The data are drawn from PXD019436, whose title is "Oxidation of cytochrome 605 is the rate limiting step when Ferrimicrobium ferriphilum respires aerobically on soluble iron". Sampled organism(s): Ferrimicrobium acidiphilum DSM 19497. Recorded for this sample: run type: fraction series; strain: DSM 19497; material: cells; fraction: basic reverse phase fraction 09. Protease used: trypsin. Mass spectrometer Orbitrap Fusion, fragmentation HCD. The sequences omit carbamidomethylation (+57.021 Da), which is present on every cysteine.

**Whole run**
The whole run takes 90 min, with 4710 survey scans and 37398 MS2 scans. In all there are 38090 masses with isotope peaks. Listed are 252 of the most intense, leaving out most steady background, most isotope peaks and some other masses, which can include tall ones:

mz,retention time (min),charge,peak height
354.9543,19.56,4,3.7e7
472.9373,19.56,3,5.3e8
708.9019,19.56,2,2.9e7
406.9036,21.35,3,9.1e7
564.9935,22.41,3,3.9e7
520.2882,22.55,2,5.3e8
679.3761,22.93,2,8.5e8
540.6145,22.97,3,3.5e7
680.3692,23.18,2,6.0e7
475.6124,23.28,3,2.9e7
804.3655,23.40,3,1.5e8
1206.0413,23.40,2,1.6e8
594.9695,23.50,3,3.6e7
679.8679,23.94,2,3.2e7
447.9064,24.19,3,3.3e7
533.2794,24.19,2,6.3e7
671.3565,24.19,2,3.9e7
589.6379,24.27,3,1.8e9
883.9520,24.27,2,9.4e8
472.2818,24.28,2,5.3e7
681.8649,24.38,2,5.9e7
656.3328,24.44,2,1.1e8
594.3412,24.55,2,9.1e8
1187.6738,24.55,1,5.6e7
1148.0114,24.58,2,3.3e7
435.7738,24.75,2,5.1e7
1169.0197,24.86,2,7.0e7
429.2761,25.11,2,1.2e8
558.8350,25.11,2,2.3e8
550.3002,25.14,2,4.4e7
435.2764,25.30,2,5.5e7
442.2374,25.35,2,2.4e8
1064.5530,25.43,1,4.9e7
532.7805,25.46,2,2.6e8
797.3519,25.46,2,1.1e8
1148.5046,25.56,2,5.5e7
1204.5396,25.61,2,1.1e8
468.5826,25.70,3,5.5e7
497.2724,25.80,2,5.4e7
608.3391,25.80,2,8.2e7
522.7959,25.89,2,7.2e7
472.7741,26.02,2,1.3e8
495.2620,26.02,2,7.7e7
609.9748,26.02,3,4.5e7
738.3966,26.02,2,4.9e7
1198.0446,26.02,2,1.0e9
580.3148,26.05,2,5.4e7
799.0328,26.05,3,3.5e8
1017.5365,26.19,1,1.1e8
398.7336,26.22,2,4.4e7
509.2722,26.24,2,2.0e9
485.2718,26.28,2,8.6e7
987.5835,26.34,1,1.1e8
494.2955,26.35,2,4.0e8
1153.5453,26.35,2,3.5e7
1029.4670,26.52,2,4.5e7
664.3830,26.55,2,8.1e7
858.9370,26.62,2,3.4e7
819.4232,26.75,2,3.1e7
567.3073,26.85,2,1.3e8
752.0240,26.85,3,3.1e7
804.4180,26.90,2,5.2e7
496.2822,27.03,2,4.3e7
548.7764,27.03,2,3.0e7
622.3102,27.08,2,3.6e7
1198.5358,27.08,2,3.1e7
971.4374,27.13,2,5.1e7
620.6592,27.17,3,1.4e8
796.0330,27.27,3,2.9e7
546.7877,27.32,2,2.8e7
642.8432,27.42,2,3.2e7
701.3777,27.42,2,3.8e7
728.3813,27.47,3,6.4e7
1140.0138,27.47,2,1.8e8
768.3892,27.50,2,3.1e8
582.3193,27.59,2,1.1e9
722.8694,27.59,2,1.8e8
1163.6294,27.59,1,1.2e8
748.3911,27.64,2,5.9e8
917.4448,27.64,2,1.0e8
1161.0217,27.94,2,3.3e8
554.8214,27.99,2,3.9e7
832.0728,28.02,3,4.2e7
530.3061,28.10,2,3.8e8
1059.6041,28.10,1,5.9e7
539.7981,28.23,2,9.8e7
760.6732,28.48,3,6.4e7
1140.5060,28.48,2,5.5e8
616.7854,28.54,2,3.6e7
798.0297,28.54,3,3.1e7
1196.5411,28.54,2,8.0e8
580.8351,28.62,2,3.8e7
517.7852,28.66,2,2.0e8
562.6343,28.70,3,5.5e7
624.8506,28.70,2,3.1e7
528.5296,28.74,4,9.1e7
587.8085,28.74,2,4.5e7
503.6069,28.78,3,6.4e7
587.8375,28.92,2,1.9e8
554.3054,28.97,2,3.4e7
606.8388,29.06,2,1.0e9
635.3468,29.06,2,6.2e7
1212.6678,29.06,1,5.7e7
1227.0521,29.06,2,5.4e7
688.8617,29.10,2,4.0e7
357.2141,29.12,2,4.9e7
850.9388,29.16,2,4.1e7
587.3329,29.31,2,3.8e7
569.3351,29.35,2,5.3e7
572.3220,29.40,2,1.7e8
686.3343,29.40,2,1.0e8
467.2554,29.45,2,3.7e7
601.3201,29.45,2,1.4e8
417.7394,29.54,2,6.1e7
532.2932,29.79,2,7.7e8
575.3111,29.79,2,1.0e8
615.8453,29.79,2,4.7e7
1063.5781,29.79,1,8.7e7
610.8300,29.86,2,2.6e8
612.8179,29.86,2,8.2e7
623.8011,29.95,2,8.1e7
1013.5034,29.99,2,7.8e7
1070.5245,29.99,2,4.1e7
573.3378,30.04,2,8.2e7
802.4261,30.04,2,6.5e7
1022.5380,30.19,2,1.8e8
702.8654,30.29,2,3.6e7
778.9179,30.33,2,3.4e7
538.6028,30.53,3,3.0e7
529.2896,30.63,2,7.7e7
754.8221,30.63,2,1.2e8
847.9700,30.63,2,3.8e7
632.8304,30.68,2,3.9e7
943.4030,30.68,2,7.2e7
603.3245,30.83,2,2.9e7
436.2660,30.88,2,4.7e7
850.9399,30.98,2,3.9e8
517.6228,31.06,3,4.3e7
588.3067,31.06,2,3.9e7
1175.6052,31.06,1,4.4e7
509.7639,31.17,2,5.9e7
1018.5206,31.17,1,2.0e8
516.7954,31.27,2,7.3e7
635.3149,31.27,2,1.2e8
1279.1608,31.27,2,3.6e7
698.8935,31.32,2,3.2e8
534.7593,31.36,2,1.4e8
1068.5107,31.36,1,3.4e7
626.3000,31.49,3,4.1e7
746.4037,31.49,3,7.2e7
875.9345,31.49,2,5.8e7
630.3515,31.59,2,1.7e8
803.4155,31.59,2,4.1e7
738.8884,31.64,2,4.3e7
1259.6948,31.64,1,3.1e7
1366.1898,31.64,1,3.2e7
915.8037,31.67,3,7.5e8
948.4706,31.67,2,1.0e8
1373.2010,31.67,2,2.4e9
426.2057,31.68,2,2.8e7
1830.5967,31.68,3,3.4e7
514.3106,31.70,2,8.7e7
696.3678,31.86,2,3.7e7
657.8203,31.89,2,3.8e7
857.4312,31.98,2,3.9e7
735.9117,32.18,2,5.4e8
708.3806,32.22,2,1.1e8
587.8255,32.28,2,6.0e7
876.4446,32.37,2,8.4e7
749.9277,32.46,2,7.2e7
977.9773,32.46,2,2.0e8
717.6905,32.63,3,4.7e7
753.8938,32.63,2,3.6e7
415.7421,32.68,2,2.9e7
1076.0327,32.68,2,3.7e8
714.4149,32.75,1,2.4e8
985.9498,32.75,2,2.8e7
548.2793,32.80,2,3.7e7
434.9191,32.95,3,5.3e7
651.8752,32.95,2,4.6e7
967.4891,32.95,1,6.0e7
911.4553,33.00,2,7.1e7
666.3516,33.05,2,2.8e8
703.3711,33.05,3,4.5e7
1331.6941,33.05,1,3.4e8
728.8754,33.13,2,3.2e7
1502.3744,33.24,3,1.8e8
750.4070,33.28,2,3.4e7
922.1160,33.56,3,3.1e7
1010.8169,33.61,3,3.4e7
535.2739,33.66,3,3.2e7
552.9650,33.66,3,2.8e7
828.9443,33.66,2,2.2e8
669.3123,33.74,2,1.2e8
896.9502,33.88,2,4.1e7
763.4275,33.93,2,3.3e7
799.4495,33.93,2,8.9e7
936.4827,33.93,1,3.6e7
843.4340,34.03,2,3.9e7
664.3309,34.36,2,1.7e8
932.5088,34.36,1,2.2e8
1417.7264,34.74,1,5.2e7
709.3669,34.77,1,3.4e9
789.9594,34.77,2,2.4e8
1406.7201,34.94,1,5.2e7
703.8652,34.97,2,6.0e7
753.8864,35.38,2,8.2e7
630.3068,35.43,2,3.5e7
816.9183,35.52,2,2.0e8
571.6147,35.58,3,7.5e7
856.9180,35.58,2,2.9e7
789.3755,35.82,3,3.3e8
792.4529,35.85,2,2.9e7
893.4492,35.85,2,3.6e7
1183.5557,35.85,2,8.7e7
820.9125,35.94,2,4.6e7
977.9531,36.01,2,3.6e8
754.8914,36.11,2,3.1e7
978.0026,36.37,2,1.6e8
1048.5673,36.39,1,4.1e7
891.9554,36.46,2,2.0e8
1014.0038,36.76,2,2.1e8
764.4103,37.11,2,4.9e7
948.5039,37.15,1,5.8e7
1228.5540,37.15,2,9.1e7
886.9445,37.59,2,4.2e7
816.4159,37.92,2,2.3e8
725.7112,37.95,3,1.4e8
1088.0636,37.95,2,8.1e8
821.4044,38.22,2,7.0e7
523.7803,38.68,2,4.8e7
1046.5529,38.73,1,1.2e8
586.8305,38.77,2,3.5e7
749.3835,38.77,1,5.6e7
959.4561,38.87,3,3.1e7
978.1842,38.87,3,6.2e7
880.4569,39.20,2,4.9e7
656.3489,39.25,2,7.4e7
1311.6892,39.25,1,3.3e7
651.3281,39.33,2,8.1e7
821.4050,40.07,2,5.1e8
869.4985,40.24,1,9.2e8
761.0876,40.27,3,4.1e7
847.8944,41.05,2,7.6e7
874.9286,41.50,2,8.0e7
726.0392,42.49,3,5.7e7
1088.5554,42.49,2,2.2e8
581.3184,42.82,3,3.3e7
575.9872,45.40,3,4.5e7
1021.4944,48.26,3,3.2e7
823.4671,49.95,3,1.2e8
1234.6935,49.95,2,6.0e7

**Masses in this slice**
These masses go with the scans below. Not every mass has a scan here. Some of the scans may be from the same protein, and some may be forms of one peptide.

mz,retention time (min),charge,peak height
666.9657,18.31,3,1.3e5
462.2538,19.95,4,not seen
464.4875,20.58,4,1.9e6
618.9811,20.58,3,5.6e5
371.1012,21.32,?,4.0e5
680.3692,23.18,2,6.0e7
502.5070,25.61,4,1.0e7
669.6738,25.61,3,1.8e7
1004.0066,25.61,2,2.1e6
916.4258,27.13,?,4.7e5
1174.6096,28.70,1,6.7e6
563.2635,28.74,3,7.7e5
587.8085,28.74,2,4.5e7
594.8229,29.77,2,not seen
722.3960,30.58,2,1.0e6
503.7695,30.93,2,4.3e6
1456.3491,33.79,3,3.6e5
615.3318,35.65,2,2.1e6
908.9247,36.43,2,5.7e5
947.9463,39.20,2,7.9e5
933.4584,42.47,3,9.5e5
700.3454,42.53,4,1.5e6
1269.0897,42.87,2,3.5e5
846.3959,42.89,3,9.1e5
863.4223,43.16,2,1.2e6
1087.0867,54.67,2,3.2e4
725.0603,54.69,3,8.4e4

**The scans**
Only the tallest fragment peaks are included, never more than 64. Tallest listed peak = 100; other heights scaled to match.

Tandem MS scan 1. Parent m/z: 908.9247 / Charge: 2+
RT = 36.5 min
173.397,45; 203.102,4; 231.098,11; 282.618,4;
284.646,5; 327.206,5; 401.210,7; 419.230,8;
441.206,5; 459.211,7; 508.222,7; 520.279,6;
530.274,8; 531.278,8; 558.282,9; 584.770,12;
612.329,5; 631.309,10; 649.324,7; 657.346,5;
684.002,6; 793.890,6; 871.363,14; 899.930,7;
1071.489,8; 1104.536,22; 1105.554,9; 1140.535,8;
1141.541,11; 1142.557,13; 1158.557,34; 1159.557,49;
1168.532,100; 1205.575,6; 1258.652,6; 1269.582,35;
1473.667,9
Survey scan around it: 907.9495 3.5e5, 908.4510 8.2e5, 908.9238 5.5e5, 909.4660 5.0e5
ID: TELGFTPSITFDEGM[Oxidation]R
Match confidence: very high
From: dTDP-glucose 4,6-dehydratase (rffG1, A0A0D8FY04)
Peak assignments:
ion	m/z
y4	508.222
y7	871.363
y9	1071.489
y10	1168.532
y10++	584.770
y11	1269.582
y13	1473.667
y14++	793.890
b2	231.098
b4	401.210
b6	649.324
y10-CH4SO	1104.536
b6-H2O	631.309
a2	203.102
precursor-H2O++	899.930
internal LGFT	419.230

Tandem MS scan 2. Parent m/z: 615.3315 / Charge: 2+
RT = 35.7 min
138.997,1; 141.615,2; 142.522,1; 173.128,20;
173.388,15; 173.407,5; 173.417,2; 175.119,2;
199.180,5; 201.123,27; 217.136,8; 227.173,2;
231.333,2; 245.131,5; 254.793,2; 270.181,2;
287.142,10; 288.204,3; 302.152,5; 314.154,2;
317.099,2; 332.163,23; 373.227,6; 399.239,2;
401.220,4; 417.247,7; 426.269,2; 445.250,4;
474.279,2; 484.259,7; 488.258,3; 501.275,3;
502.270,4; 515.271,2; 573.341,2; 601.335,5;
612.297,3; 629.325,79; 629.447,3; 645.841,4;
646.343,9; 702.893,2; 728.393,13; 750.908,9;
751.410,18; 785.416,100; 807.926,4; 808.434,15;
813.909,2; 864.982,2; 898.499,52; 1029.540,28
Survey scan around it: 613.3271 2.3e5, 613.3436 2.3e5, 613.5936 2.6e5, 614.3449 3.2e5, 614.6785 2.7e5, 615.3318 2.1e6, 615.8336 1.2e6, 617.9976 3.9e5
ID: SLMLGVPDELR
Match confidence: very high
From: Thioredoxin reductase (trxB, A0A0D8FW26)
Peak assignments:
ion	m/z
y1	175.119
y2	288.204
y3	417.247
y5	629.325
y6	728.393
y7	785.416
y8	898.499
y9	1029.540
y9++	515.271
b2	201.123
b3	332.163
b4	445.250
b5	502.270
b6	601.335
y3-H2O	399.239
y5-NH3	612.297
b3-H2O	314.154
b5-H2O	484.259
a2	173.128
a6	573.341
internal LM-CO	217.136
internal LM	245.131
internal LGV	270.181
internal MLG	302.152
internal MLGV	401.220

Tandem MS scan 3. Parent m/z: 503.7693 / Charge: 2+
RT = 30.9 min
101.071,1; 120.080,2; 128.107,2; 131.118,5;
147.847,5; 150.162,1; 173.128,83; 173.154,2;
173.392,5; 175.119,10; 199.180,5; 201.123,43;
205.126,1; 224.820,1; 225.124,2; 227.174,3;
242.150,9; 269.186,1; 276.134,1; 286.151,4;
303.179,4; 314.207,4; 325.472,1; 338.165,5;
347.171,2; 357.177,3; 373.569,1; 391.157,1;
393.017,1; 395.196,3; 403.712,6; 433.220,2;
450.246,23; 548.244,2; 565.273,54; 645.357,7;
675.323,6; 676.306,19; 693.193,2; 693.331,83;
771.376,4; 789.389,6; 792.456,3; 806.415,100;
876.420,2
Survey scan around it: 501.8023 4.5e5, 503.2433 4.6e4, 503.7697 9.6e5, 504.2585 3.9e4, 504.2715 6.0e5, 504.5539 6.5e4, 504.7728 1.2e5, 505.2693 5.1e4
ID: SLLQDFQR
Match confidence: very high
From: RNA polymerase sigma factor SigB (sigB, A0A0D8FSN5)
Peak assignments:
ion	m/z
y1	175.119
y2	303.179
y3	450.246
y4	565.273
y5	693.331
y5++	347.171
y6	806.415
y6++	403.712
b2	201.123
b3	314.207
y2-NH3	286.151
y3-NH3	433.220
y4-NH3	548.244
y5-H2O	675.323
y5-NH3	676.306
y5-H2O++	338.165
y6-NH3	789.389
y6-NH3++	395.196
a2	173.128
internal LL-CO	199.180
internal LL	227.174
internal LQ	242.150
internal FQ	276.134
internal LQD	357.177
imm(Q)	101.071
imm(F)	120.080

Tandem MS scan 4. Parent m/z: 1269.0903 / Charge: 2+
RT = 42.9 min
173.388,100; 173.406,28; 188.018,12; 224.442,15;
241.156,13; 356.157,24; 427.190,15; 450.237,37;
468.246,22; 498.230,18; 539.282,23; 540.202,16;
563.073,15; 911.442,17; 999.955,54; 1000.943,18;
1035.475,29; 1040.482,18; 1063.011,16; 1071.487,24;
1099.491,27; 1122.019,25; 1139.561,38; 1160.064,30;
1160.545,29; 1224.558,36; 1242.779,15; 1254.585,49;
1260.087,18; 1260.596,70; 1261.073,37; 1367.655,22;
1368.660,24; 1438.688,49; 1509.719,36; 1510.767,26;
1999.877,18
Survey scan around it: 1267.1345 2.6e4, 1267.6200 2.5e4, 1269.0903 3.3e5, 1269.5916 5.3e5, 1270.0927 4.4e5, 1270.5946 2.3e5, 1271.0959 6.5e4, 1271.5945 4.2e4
ID: [Gln->pyro-Glu]-QAITAAGSGCQAALDVEHYLAAHEA
Match confidence: very high
From: Thioredoxin reductase (trxB, A0A0D8FW26)
Peak assignments:
ion	m/z
y3	356.157
y4	427.190
y5	498.230
y8	911.442
y9	1040.482
y10	1139.561
y11	1254.585
y12	1367.655
y13	1438.688
y14	1509.719
y19++	999.955
y20++	1035.475
b5	468.246
b6	539.282
b12	1099.491
b23++	1160.064
b24++	1224.558
b5-H2O	450.237
a12	1071.487
precursor-H2O++	1260.087
precursor-NH3++	1260.596
y12 M+1	1368.660

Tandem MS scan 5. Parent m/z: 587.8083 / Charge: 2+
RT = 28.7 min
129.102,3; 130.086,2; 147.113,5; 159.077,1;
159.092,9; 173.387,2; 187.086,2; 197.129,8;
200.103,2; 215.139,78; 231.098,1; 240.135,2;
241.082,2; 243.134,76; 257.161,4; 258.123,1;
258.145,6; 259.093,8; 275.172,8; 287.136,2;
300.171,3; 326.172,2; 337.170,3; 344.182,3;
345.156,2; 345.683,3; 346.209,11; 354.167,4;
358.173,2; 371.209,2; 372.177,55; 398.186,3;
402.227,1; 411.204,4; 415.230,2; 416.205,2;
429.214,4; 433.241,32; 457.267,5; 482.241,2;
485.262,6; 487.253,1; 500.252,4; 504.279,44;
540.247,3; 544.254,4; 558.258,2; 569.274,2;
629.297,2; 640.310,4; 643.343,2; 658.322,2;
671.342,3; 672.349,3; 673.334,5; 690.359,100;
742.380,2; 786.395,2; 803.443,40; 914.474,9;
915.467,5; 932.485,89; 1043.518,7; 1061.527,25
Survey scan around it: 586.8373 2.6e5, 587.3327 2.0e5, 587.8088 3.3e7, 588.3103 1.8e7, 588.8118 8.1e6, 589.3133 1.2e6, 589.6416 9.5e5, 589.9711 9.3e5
ID: LEEIWASAQK
Match confidence: very high
From: p-aminobenzoate N-oxygenase AurF (FEAC_14740, A0A0D8FUP8)
Peak assignments:
ion	m/z
y1	147.113
y2	275.172
y3	346.209
y4	433.241
y5	504.279
y6	690.359
y6++	345.683
y7	803.443
y7++	402.227
y8	932.485
y9	1061.527
b2	243.134
b3	372.177
b4	485.262
b5	671.342
b6	742.380
y1-H2O	129.102
y1-NH3	130.086
y2-H2O	257.161
y2-NH3	258.145
y4-H2O	415.230
y5-NH3	487.253
y6-H2O	672.349
y6-NH3	673.334
y6-NH3++	337.170
y8-H2O	914.474
y8-NH3	915.467
y9-H2O	1043.518
b3-H2O	354.167
a2	215.139
a3	344.182
a4	457.267
a5	643.343
internal AS	159.077
internal AQ	200.103
internal EE-CO	231.098
internal EE-H2O	241.082
internal WA	258.123
internal EE	259.093
internal SAQ	287.136
internal IW	300.171
internal WAS	345.156
internal ASAQ	358.173
internal IWA	371.209
internal EIW-H2O	411.204
internal EIW	429.214
internal EIWA	500.252
internal EEIW	558.258
imm(W)	159.092

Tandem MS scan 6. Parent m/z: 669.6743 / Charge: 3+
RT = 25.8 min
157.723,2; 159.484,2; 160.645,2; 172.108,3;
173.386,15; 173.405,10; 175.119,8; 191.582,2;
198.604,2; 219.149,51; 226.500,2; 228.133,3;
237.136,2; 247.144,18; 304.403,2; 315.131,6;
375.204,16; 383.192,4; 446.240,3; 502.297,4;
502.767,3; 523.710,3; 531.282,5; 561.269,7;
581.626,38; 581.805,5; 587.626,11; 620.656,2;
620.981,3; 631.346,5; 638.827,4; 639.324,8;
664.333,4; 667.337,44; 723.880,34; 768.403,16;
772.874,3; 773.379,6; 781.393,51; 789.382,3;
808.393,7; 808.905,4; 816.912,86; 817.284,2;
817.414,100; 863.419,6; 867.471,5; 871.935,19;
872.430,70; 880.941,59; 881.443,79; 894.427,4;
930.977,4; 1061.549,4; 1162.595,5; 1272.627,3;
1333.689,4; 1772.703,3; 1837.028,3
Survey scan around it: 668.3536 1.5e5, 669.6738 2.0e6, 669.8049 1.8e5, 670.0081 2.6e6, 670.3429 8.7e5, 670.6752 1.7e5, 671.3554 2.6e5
ID: FVQADIGNTGHVHEVLDR
Match confidence: very high
From: dTDP-glucose 4,6-dehydratase (rffG1, A0A0D8FY04)
Peak assignments:
ion	m/z
y1	175.119
y4	502.297
y5	631.346
y6	768.403
y7	867.471
y8++	502.767
y9	1061.549
y9++	531.282
y10	1162.595
y10++	581.805
y11++	638.827
y12++	667.337
y13++	723.880
y14++	781.393
y15++	816.912
y16++	880.941
y16+++	587.626
y17+++	620.656
b2	247.144
b3	375.204
b4	446.240
b5	561.269
y14-NH3++	772.874
y15-NH3++	808.393
y16-H2O++	871.935
y16-NH3++	872.430
a2	219.149
internal VQ	228.133
internal HV	237.136
internal QAD	315.131
y14-NH3++ M+1	773.379
y15++ M+1	817.414
y16++ M+1	881.443

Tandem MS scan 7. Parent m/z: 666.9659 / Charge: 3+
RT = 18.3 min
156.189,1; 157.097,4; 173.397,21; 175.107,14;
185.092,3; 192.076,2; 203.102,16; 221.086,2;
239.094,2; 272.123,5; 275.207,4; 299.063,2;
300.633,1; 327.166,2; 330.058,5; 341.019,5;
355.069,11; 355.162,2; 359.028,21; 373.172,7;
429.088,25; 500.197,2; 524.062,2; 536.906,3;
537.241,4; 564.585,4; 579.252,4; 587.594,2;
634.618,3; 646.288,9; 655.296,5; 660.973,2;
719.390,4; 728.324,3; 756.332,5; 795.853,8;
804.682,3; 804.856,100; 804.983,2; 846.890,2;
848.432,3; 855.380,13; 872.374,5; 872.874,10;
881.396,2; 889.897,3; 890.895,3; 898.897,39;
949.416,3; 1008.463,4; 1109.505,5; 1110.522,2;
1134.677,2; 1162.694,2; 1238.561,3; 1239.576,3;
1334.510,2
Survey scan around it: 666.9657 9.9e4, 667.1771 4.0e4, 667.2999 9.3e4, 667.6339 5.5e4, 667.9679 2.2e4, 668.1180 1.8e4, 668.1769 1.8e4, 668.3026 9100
ID: TTSTPGSEETCESDIEKK
Match confidence: very high
From: WD40-like Beta Propeller Repeat protein (FEAC_03170, A0A0D8FXK3)
Peak assignments:
ion	m/z
y2	275.207
y6	719.390
y7	848.432
y8	1008.463
y9	1109.505
y10	1238.561
y13++	756.332
y14++	804.856
y15++	855.380
y16++	898.897
y17++	949.416
b2	203.102
y14-H2O++	795.853
y16-H2O++	889.897
b2-H2O	185.092
b3-H2O	272.123
b4-H2O	373.172
b9-H2O	872.374
a2	175.107
internal PGSEE	500.197

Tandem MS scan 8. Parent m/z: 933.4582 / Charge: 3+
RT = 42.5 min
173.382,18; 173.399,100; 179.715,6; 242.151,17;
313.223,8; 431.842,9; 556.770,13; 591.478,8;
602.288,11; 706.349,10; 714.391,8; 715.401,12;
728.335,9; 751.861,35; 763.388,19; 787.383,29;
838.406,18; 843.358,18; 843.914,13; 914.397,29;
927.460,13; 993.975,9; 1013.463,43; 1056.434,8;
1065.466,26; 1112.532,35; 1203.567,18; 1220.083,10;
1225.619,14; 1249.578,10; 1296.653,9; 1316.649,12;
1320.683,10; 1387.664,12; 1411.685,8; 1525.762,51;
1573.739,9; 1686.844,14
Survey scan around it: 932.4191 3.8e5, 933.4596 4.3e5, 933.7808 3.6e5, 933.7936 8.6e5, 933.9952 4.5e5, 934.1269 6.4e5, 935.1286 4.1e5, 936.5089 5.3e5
ID: NALRLEDFDELADALVVADHDDSVR
Match confidence: high
From: 1,4-dihydroxy-2-naphthoyl-CoA synthase (menB2, A0A0D8FPT0)
Peak assignments:
ion	m/z
y6	728.335
y7	843.358
y8	914.397
y9	1013.463
y10	1112.532
y10++	556.770
y11	1225.619
y12	1296.653
y13	1411.685
y13++	706.349
y18++	993.975
b10	1203.567
b10++	602.288
b11	1316.649
b13++	751.861
b14	1573.739
b14++	787.383
b15	1686.844
b15++	843.914
precursor-H2O+++	927.460

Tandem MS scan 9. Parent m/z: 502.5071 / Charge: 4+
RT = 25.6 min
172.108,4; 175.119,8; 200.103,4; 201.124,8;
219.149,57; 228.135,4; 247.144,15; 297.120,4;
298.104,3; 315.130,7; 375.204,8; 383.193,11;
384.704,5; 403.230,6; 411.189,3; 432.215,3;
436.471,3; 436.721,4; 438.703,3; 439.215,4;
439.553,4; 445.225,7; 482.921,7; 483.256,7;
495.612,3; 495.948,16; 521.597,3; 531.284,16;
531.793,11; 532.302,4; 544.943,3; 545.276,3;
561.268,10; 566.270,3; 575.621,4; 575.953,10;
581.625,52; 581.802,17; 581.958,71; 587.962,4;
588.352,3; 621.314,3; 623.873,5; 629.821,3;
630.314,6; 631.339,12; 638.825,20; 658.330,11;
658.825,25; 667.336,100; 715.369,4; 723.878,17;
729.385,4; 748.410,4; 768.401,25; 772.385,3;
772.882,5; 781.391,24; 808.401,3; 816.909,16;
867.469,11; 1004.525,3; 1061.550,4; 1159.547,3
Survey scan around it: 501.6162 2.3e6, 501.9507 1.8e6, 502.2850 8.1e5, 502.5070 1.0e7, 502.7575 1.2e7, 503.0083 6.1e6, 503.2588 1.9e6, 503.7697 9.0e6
The same neutral mass as scan 6, at another charge and at about the same time. The peaks in common include that scan's y9, y9++, y10++, y11++, y12++, y13++, y14++ and y15++.
ID: FVQADIGNTGHVHEVLDR
Match confidence: very high
From: dTDP-glucose 4,6-dehydratase (rffG1, A0A0D8FY04)
Peak assignments:
ion	m/z
y1	175.119
y3	403.230
y5	631.339
y6	768.401
y6++	384.704
y7	867.469
y8	1004.525
y9	1061.550
y9++	531.284
y10++	581.802
y11++	638.825
y12++	667.336
y12+++	445.225
y13++	723.878
y13+++	482.921
y14++	781.391
y15++	816.909
y15+++	544.943
b2	247.144
b3	375.204
b5	561.268
y11-H2O++	629.821
y11-NH3++	630.314
y12-H2O++	658.330
y12-NH3++	658.825
y13-NH3++	715.369
y14-H2O++	772.385
y14-NH3++	772.882
y15-NH3++	808.401
a2	219.149
internal QA-CO	172.108
internal QA	200.103
internal VQ	228.135
internal QAD	315.130
y13+++ M+1	483.256
y15+++ M+1	545.276

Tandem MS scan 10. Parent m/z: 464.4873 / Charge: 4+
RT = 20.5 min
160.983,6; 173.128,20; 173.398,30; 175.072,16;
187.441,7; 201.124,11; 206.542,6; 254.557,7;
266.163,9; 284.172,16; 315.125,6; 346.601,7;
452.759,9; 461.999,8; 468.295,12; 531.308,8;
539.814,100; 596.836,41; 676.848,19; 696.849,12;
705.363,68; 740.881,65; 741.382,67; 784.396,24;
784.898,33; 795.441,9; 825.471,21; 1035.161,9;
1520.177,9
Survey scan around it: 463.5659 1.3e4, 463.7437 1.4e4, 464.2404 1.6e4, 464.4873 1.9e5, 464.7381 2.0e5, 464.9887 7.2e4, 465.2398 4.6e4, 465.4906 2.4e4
ID: LSSSAGCNPRPPYALHK
Match confidence: very high
From: WD40-like Beta Propeller Repeat protein (FEAC_03170, A0A0D8FXK3)
Peak assignments:
ion	m/z
y2	284.172
y4	468.295
y7	825.471
y9++	539.814
y10++	596.836
y11++	676.848
y12++	705.363
y13++	740.881
y14++	784.396
b2	201.124
y2-H2O	266.163
y12-NH3++	696.849
a2	173.128
internal SS	175.072
y13++ M+1	741.382
y14++ M+1	784.898

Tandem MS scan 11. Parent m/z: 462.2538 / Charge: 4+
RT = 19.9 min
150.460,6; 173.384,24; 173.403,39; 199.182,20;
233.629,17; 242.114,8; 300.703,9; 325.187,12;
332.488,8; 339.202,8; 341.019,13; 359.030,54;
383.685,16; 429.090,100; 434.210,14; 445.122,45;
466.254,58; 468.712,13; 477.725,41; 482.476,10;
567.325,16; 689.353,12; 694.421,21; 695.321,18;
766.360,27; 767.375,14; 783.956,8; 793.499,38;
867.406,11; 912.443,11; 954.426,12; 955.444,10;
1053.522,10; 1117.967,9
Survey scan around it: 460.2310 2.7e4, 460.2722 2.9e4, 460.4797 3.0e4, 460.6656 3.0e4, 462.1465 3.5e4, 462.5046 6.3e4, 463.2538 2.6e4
ID: LLNKPAGVVSTANDPHGR
Match confidence: high
From: Pseudouridine synthase (rluB, A0A0D8FSC5)
Peak assignments:
ion	m/z
y4	466.254
y4++	233.629
y6	695.321
y7	766.360
y7++	383.685
y8	867.406
y8++	434.210
y9	954.426
y9++	477.725
y10	1053.522
y14++	689.353
b7	694.421
b8	793.499
y9-H2O++	468.712
b7-NH3++	339.202
a2	199.182
internal PAGV	325.187

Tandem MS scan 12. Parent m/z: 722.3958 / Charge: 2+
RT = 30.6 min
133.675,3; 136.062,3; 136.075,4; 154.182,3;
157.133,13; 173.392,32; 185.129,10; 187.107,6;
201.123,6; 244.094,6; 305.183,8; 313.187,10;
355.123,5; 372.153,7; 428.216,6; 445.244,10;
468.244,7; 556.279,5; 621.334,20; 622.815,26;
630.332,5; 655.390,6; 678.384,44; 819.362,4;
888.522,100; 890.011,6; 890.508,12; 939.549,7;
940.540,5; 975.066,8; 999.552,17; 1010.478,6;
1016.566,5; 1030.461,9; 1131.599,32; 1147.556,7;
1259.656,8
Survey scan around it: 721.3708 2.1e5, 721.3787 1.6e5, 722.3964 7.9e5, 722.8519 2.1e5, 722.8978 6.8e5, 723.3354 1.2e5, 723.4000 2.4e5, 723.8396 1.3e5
ID: ALQDQPLPLYASK
Match confidence: very high
From: dTDP-glucose 4,6-dehydratase (rffG1, A0A0D8FY04)
Peak assignments:
ion	m/z
y3	305.183
y4	468.244
y6	678.384
y8	888.522
y9	1016.566
y10	1131.599
y11	1259.656
y11++	630.332
b2	185.129
b3	313.187
b4	428.216
b5	556.279
y9-NH3	999.552
y11-H2O++	621.334
a2	157.133
internal QD	244.094
internal QDQ	372.153
internal PLYA	445.244
imm(Y)	136.075

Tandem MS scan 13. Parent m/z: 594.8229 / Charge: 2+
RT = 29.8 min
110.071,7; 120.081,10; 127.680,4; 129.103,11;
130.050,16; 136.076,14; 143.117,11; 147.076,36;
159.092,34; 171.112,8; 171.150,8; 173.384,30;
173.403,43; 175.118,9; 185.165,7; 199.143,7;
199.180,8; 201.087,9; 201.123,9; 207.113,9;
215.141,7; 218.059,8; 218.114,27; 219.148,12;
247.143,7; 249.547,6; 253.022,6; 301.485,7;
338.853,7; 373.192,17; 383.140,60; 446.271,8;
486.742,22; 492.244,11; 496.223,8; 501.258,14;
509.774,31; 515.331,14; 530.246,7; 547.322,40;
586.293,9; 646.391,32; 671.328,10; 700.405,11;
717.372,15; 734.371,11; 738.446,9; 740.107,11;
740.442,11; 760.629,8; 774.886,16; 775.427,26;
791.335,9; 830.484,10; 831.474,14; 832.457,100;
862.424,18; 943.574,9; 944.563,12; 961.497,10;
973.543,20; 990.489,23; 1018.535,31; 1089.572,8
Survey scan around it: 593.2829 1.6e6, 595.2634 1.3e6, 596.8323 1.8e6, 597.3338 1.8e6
ID: VAWGEVTTAVR
Match confidence: very high
From: DAK2 domain protein (FEAC_08070, A0A0D8FVQ9)
Peak assignments:
ion	m/z
y1	175.118
y4	446.271
y5	547.322
y6	646.391
y7	775.427
y8	832.457
y9	1018.535
y9++	509.774
y10	1089.572
b2	171.112
y9-NH3++	501.258
a2	143.117
imm(W)	159.092

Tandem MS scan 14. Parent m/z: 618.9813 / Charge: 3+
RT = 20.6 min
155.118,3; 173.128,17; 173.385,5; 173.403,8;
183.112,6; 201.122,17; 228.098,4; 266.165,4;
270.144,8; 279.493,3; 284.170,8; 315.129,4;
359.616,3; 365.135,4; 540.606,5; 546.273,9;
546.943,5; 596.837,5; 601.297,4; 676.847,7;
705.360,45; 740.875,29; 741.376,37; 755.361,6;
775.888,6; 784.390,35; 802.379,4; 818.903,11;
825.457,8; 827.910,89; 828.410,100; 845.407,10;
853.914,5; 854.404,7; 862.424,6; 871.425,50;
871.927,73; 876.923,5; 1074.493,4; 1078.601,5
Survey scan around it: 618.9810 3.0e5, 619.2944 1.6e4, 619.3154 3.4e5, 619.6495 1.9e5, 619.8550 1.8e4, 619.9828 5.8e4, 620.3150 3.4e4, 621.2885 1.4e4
The same neutral mass as scan 10, in a different charge state and at about the same time. Shared peaks include scan 10's b2, y2, y7, y10++, y11++, y12++, y13++ and y14++.
ID: LSSSAGCNPRPPYALHK
Match confidence: very high
From: WD40-like Beta Propeller Repeat protein (FEAC_03170, A0A0D8FXK3)
Peak assignments:
ion	m/z
y2	284.170
y7	825.457
y9	1078.601
y10++	596.837
y11++	676.847
y12++	705.360
y13++	740.875
y14++	784.390
y15++	827.910
y16++	871.425
b2	201.122
y15-H2O++	818.903
y16-H2O++	862.424
b2-H2O	183.112
b3-H2O	270.144
a2	173.128
y13++ M+1	741.376
y15++ M+1	828.410
y16++ M+1	871.927

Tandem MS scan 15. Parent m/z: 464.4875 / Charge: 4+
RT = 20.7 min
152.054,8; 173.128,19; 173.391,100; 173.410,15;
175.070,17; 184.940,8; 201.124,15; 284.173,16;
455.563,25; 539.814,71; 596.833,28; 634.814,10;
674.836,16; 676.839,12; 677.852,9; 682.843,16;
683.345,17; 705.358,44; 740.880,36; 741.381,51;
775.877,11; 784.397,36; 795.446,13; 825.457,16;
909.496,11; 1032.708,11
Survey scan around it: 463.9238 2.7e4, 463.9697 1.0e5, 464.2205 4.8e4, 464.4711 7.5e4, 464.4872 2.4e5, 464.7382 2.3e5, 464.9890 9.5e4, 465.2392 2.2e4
Same precursor as scan 10 and at about the same time. The peaks in common include scan 10's y2, y7, y9++, y10++, y11++, y12++, y13++ and y14++.
ID: LSSSAGCNPRPPYALHK
Match confidence: very high
From: WD40-like Beta Propeller Repeat protein (FEAC_03170, A0A0D8FXK3)
Peak assignments:
ion	m/z
y2	284.173
y7	825.457
y9++	539.814
y10++	596.833
y11++	676.839
y12++	705.358
y13++	740.880
y14++	784.397
b2	201.124
y14-NH3++	775.877
a2	173.128
internal SS	175.070
y13++ M+1	741.381

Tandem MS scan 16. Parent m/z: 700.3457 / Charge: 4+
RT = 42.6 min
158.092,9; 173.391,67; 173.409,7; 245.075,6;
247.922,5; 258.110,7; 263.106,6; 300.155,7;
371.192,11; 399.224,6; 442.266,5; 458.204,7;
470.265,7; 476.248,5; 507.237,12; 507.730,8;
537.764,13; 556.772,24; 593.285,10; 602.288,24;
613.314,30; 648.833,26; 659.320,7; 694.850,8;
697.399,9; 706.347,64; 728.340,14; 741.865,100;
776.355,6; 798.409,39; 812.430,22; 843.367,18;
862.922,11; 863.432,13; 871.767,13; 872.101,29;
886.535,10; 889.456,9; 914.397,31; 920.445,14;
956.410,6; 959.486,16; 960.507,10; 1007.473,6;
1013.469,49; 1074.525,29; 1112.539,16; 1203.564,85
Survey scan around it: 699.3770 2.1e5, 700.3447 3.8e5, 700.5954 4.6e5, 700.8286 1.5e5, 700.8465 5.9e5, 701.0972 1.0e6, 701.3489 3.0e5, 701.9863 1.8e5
The same neutral mass as scan 8, in a different charge state and at about the same time. Recurring here: scan 8's b10++, y6, y7, y8, y9, y10, y10++ and y13++.
ID: NALRLEDFDELADALVVADHDDSVR
Match confidence: very high
From: 1,4-dihydroxy-2-naphthoyl-CoA synthase (menB2, A0A0D8FPT0)
Peak assignments:
ion	m/z
y4	476.248
y6	728.340
y7	843.367
y8	914.397
y9	1013.469
y9++	507.237
y10	1112.539
y10++	556.772
y11++	613.314
y12++	648.833
y13++	706.347
y14++	741.865
y15++	798.409
y16++	862.922
y17++	920.445
y23+++	871.767
b6	697.399
b7	812.430
b9	1074.525
b9++	537.764
b10	1203.564
b10++	602.288
b10-H2O++	593.285
a2	158.092
internal ED	245.075
internal ADA	258.110
internal DF	263.106
internal LAD	300.155
internal LADA	371.192
internal DALV	399.224
y16++ M+1	863.432
y23+++ M+1	872.101

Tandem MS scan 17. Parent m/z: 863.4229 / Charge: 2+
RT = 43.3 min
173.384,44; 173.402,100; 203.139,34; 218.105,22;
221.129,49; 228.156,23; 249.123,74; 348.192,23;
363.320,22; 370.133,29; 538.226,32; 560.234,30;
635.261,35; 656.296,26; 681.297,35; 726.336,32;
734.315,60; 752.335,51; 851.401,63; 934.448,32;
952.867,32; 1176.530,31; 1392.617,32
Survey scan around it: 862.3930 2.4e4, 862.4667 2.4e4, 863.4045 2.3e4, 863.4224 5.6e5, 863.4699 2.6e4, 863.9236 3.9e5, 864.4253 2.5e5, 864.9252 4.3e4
ID: TFVDSMAVTANGSELAL
Match confidence: high
From: WD40-like Beta Propeller Repeat protein (FEAC_03170, A0A0D8FXK3)
Peak assignments:
ion	m/z
y2	203.139
b2	249.123
b3	348.192
b6	681.297
b7	752.335
b8	851.401
b7-H2O	734.315
b9-H2O	934.448
b12-H2O	1176.530
b14-H2O	1392.617
a2	221.129

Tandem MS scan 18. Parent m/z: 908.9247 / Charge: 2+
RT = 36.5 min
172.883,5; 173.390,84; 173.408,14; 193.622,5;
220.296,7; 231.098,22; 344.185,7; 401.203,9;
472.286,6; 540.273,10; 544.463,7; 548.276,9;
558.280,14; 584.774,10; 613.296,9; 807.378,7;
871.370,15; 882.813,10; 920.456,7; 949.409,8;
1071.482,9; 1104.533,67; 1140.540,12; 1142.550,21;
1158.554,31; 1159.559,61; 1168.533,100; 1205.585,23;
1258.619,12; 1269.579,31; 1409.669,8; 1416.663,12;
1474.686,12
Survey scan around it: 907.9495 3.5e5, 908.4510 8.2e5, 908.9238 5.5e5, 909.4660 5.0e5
Same precursor as scan 1 and at about the same time. Shared peaks include that scan's b2, b4, y7, y9, y10, y10++ and y11.
ID: TELGFTPSITFDEGM[Oxidation]R
Match confidence: high
From: dTDP-glucose 4,6-dehydratase (rffG1, A0A0D8FY04)
Peak assignments:
ion	m/z
y7	871.370
y9	1071.482
y10	1168.533
y10++	584.774
y11	1269.579
y12	1416.663
b2	231.098
b3	344.185
b4	401.203
b5	548.276
y8-CH4SO	920.456
y10-CH4SO	1104.533
y11-CH4SO	1205.585
y13-CH4SO	1409.669

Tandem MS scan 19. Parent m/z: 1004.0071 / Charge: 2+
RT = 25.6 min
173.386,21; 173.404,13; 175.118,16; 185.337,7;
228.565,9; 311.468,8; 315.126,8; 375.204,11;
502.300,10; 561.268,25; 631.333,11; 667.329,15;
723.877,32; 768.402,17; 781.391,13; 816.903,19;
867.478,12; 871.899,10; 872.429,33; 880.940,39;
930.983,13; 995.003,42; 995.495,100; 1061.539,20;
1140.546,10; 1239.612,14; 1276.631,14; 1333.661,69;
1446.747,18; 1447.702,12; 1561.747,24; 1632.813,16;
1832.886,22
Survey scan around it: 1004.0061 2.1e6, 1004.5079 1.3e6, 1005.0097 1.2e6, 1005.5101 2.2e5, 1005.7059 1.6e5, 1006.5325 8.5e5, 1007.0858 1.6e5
The same neutral mass as scan 9, in a different charge state and at about the same time. Recurring here: scan 9's y5, y6, y7, y9, y12++, y13++, y14++ and y15++.
ID: FVQADIGNTGHVHEVLDR
Match confidence: very high
From: dTDP-glucose 4,6-dehydratase (rffG1, A0A0D8FY04)
Peak assignments:
ion	m/z
y1	175.118
y4	502.300
y5	631.333
y6	768.402
y7	867.478
y9	1061.539
y11	1276.631
y12	1333.661
y12++	667.329
y13	1446.747
y13++	723.877
y14++	781.391
y15	1632.813
y15++	816.903
y16++	880.940
b3	375.204
b5	561.268
b11	1140.546
b12	1239.612
b17	1832.886
y16-NH3++	872.429
precursor-H2O++	995.003
precursor-NH3++	995.495

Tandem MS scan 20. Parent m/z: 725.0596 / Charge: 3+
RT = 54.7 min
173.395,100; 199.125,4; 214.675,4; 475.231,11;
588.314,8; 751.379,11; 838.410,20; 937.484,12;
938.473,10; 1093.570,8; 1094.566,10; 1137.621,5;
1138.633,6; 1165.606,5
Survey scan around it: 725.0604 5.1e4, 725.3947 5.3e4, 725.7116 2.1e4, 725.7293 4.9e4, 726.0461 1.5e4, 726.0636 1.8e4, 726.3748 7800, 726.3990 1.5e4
ID: VVDPVLWSIAGVVSYLGNER
Match confidence: high
From: Phosphatidylinositol mannoside acyltransferase (FEAC_02660, A0A0D8FY54)
Peak assignments:
ion	m/z
y4	475.231
y5	588.314
y6	751.379
y7	838.410
y8	937.484
y10	1093.570
y10 M+1	1094.566

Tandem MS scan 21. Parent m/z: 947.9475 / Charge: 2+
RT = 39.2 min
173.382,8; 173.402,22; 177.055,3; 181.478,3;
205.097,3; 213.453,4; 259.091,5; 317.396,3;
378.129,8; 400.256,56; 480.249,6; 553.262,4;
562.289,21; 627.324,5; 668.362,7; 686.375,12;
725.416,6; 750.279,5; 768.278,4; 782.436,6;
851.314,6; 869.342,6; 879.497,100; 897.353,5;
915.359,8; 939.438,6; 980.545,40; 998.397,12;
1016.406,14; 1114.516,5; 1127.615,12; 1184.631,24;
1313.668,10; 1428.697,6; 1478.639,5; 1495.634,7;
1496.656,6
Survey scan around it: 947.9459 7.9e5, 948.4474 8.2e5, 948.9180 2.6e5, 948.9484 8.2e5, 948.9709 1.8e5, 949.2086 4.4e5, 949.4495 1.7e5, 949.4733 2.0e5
ID: GFFDDEGFTPGPEVPGVK
Match confidence: very high
From: Abortive infection protein-like C-terminal domain-containing protein (FEAC_28650, A0A0D8FT14)
Peak assignments:
ion	m/z
y4	400.256
y7	725.416
y8	782.436
y9	879.497
y10	980.545
y11	1127.615
y12	1184.631
y13	1313.668
y14	1428.697
b2	205.097
b7	768.278
b8	915.359
b9	1016.406
b14	1495.634
b7-H2O	750.279
b8-H2O	897.353
b9-H2O	998.397
precursor-NH3++	939.438
internal FDD	378.129
internal PGPEV	480.249

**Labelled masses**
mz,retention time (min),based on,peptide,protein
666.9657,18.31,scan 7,TTSTPGSEETCESDIEKK,WD40-like Beta Propeller Repeat protein (A0A0D8FXK3)
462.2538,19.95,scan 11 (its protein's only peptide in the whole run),LLNKPAGVVSTANDPHGR,rluB (rests on one peptide)
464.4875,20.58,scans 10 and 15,LSSSAGCNPRPPYALHK,WD40-like Beta Propeller Repeat protein (A0A0D8FXK3)
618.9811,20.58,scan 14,LSSSAGCNPRPPYALHK,WD40-like Beta Propeller Repeat protein (A0A0D8FXK3)
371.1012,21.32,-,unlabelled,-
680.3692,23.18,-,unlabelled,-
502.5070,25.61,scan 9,FVQADIGNTGHVHEVLDR,rffG1
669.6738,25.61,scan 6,FVQADIGNTGHVHEVLDR,rffG1
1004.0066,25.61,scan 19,FVQADIGNTGHVHEVLDR,rffG1
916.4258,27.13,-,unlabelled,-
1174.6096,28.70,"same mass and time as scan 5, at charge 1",LEEIWASAQK,p-aminobenzoate N-oxygenase AurF (A0A0D8FUP8)
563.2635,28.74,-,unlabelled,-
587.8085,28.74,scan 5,LEEIWASAQK,p-aminobenzoate N-oxygenase AurF (A0A0D8FUP8)
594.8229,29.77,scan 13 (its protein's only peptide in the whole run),VAWGEVTTAVR,DAK2 domain protein (A0A0D8FVQ9) (rests on one peptide)
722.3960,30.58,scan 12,ALQDQPLPLYASK,rffG1
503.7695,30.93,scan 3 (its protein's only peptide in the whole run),SLLQDFQR,sigB (rests on one peptide)
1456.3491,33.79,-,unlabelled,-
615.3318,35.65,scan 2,SLMLGVPDELR,trxB
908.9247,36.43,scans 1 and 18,TELGFTPSITFDEGM[Oxidation]R,rffG1
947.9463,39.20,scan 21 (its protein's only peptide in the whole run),GFFDDEGFTPGPEVPGVK,Abortive infection protein-like C-terminal domain-containing protein (A0A0D8FT14) (rests on one peptide)
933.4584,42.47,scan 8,NALRLEDFDELADALVVADHDDSVR,menB2
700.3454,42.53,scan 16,NALRLEDFDELADALVVADHDDSVR,menB2
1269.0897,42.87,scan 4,[Gln->pyro-Glu]-QAITAAGSGCQAALDVEHYLAAHEA,trxB
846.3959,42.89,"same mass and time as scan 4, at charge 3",[Gln->pyro-Glu]-QAITAAGSGCQAALDVEHYLAAHEA,trxB
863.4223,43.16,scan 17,TFVDSMAVTANGSELAL,WD40-like Beta Propeller Repeat protein (A0A0D8FXK3)
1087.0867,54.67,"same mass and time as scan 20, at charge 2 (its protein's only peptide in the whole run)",VVDPVLWSIAGVVSYLGNER,Phosphatidylinositol mannoside acyltransferase (A0A0D8FY54) (rests on one peptide)
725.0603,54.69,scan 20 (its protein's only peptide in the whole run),VVDPVLWSIAGVVSYLGNER,Phosphatidylinositol mannoside acyltransferase (A0A0D8FY54) (rests on one peptide)

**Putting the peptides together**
- Scans 1, 6, 9, 12, 18 and 19: 3 peptides of dTDP-glucose 4,6-dehydratase (rffG1, A0A0D8FY04). These scans cover residues 53-70, 199-211 and 290-305 of its 337 residues.
- Scans 2 and 4: 2 peptides of Thioredoxin reductase (trxB, A0A0D8FW26). These scans cover residues 126-136 and 297-321 of its 321 residues.
- Scans 7, 10, 14, 15 and 17: 3 peptides of WD40-like Beta Propeller Repeat protein (FEAC_03170, A0A0D8FXK3). These scans cover residues 94-111, 143-159 and 174-190 of its 331 residues.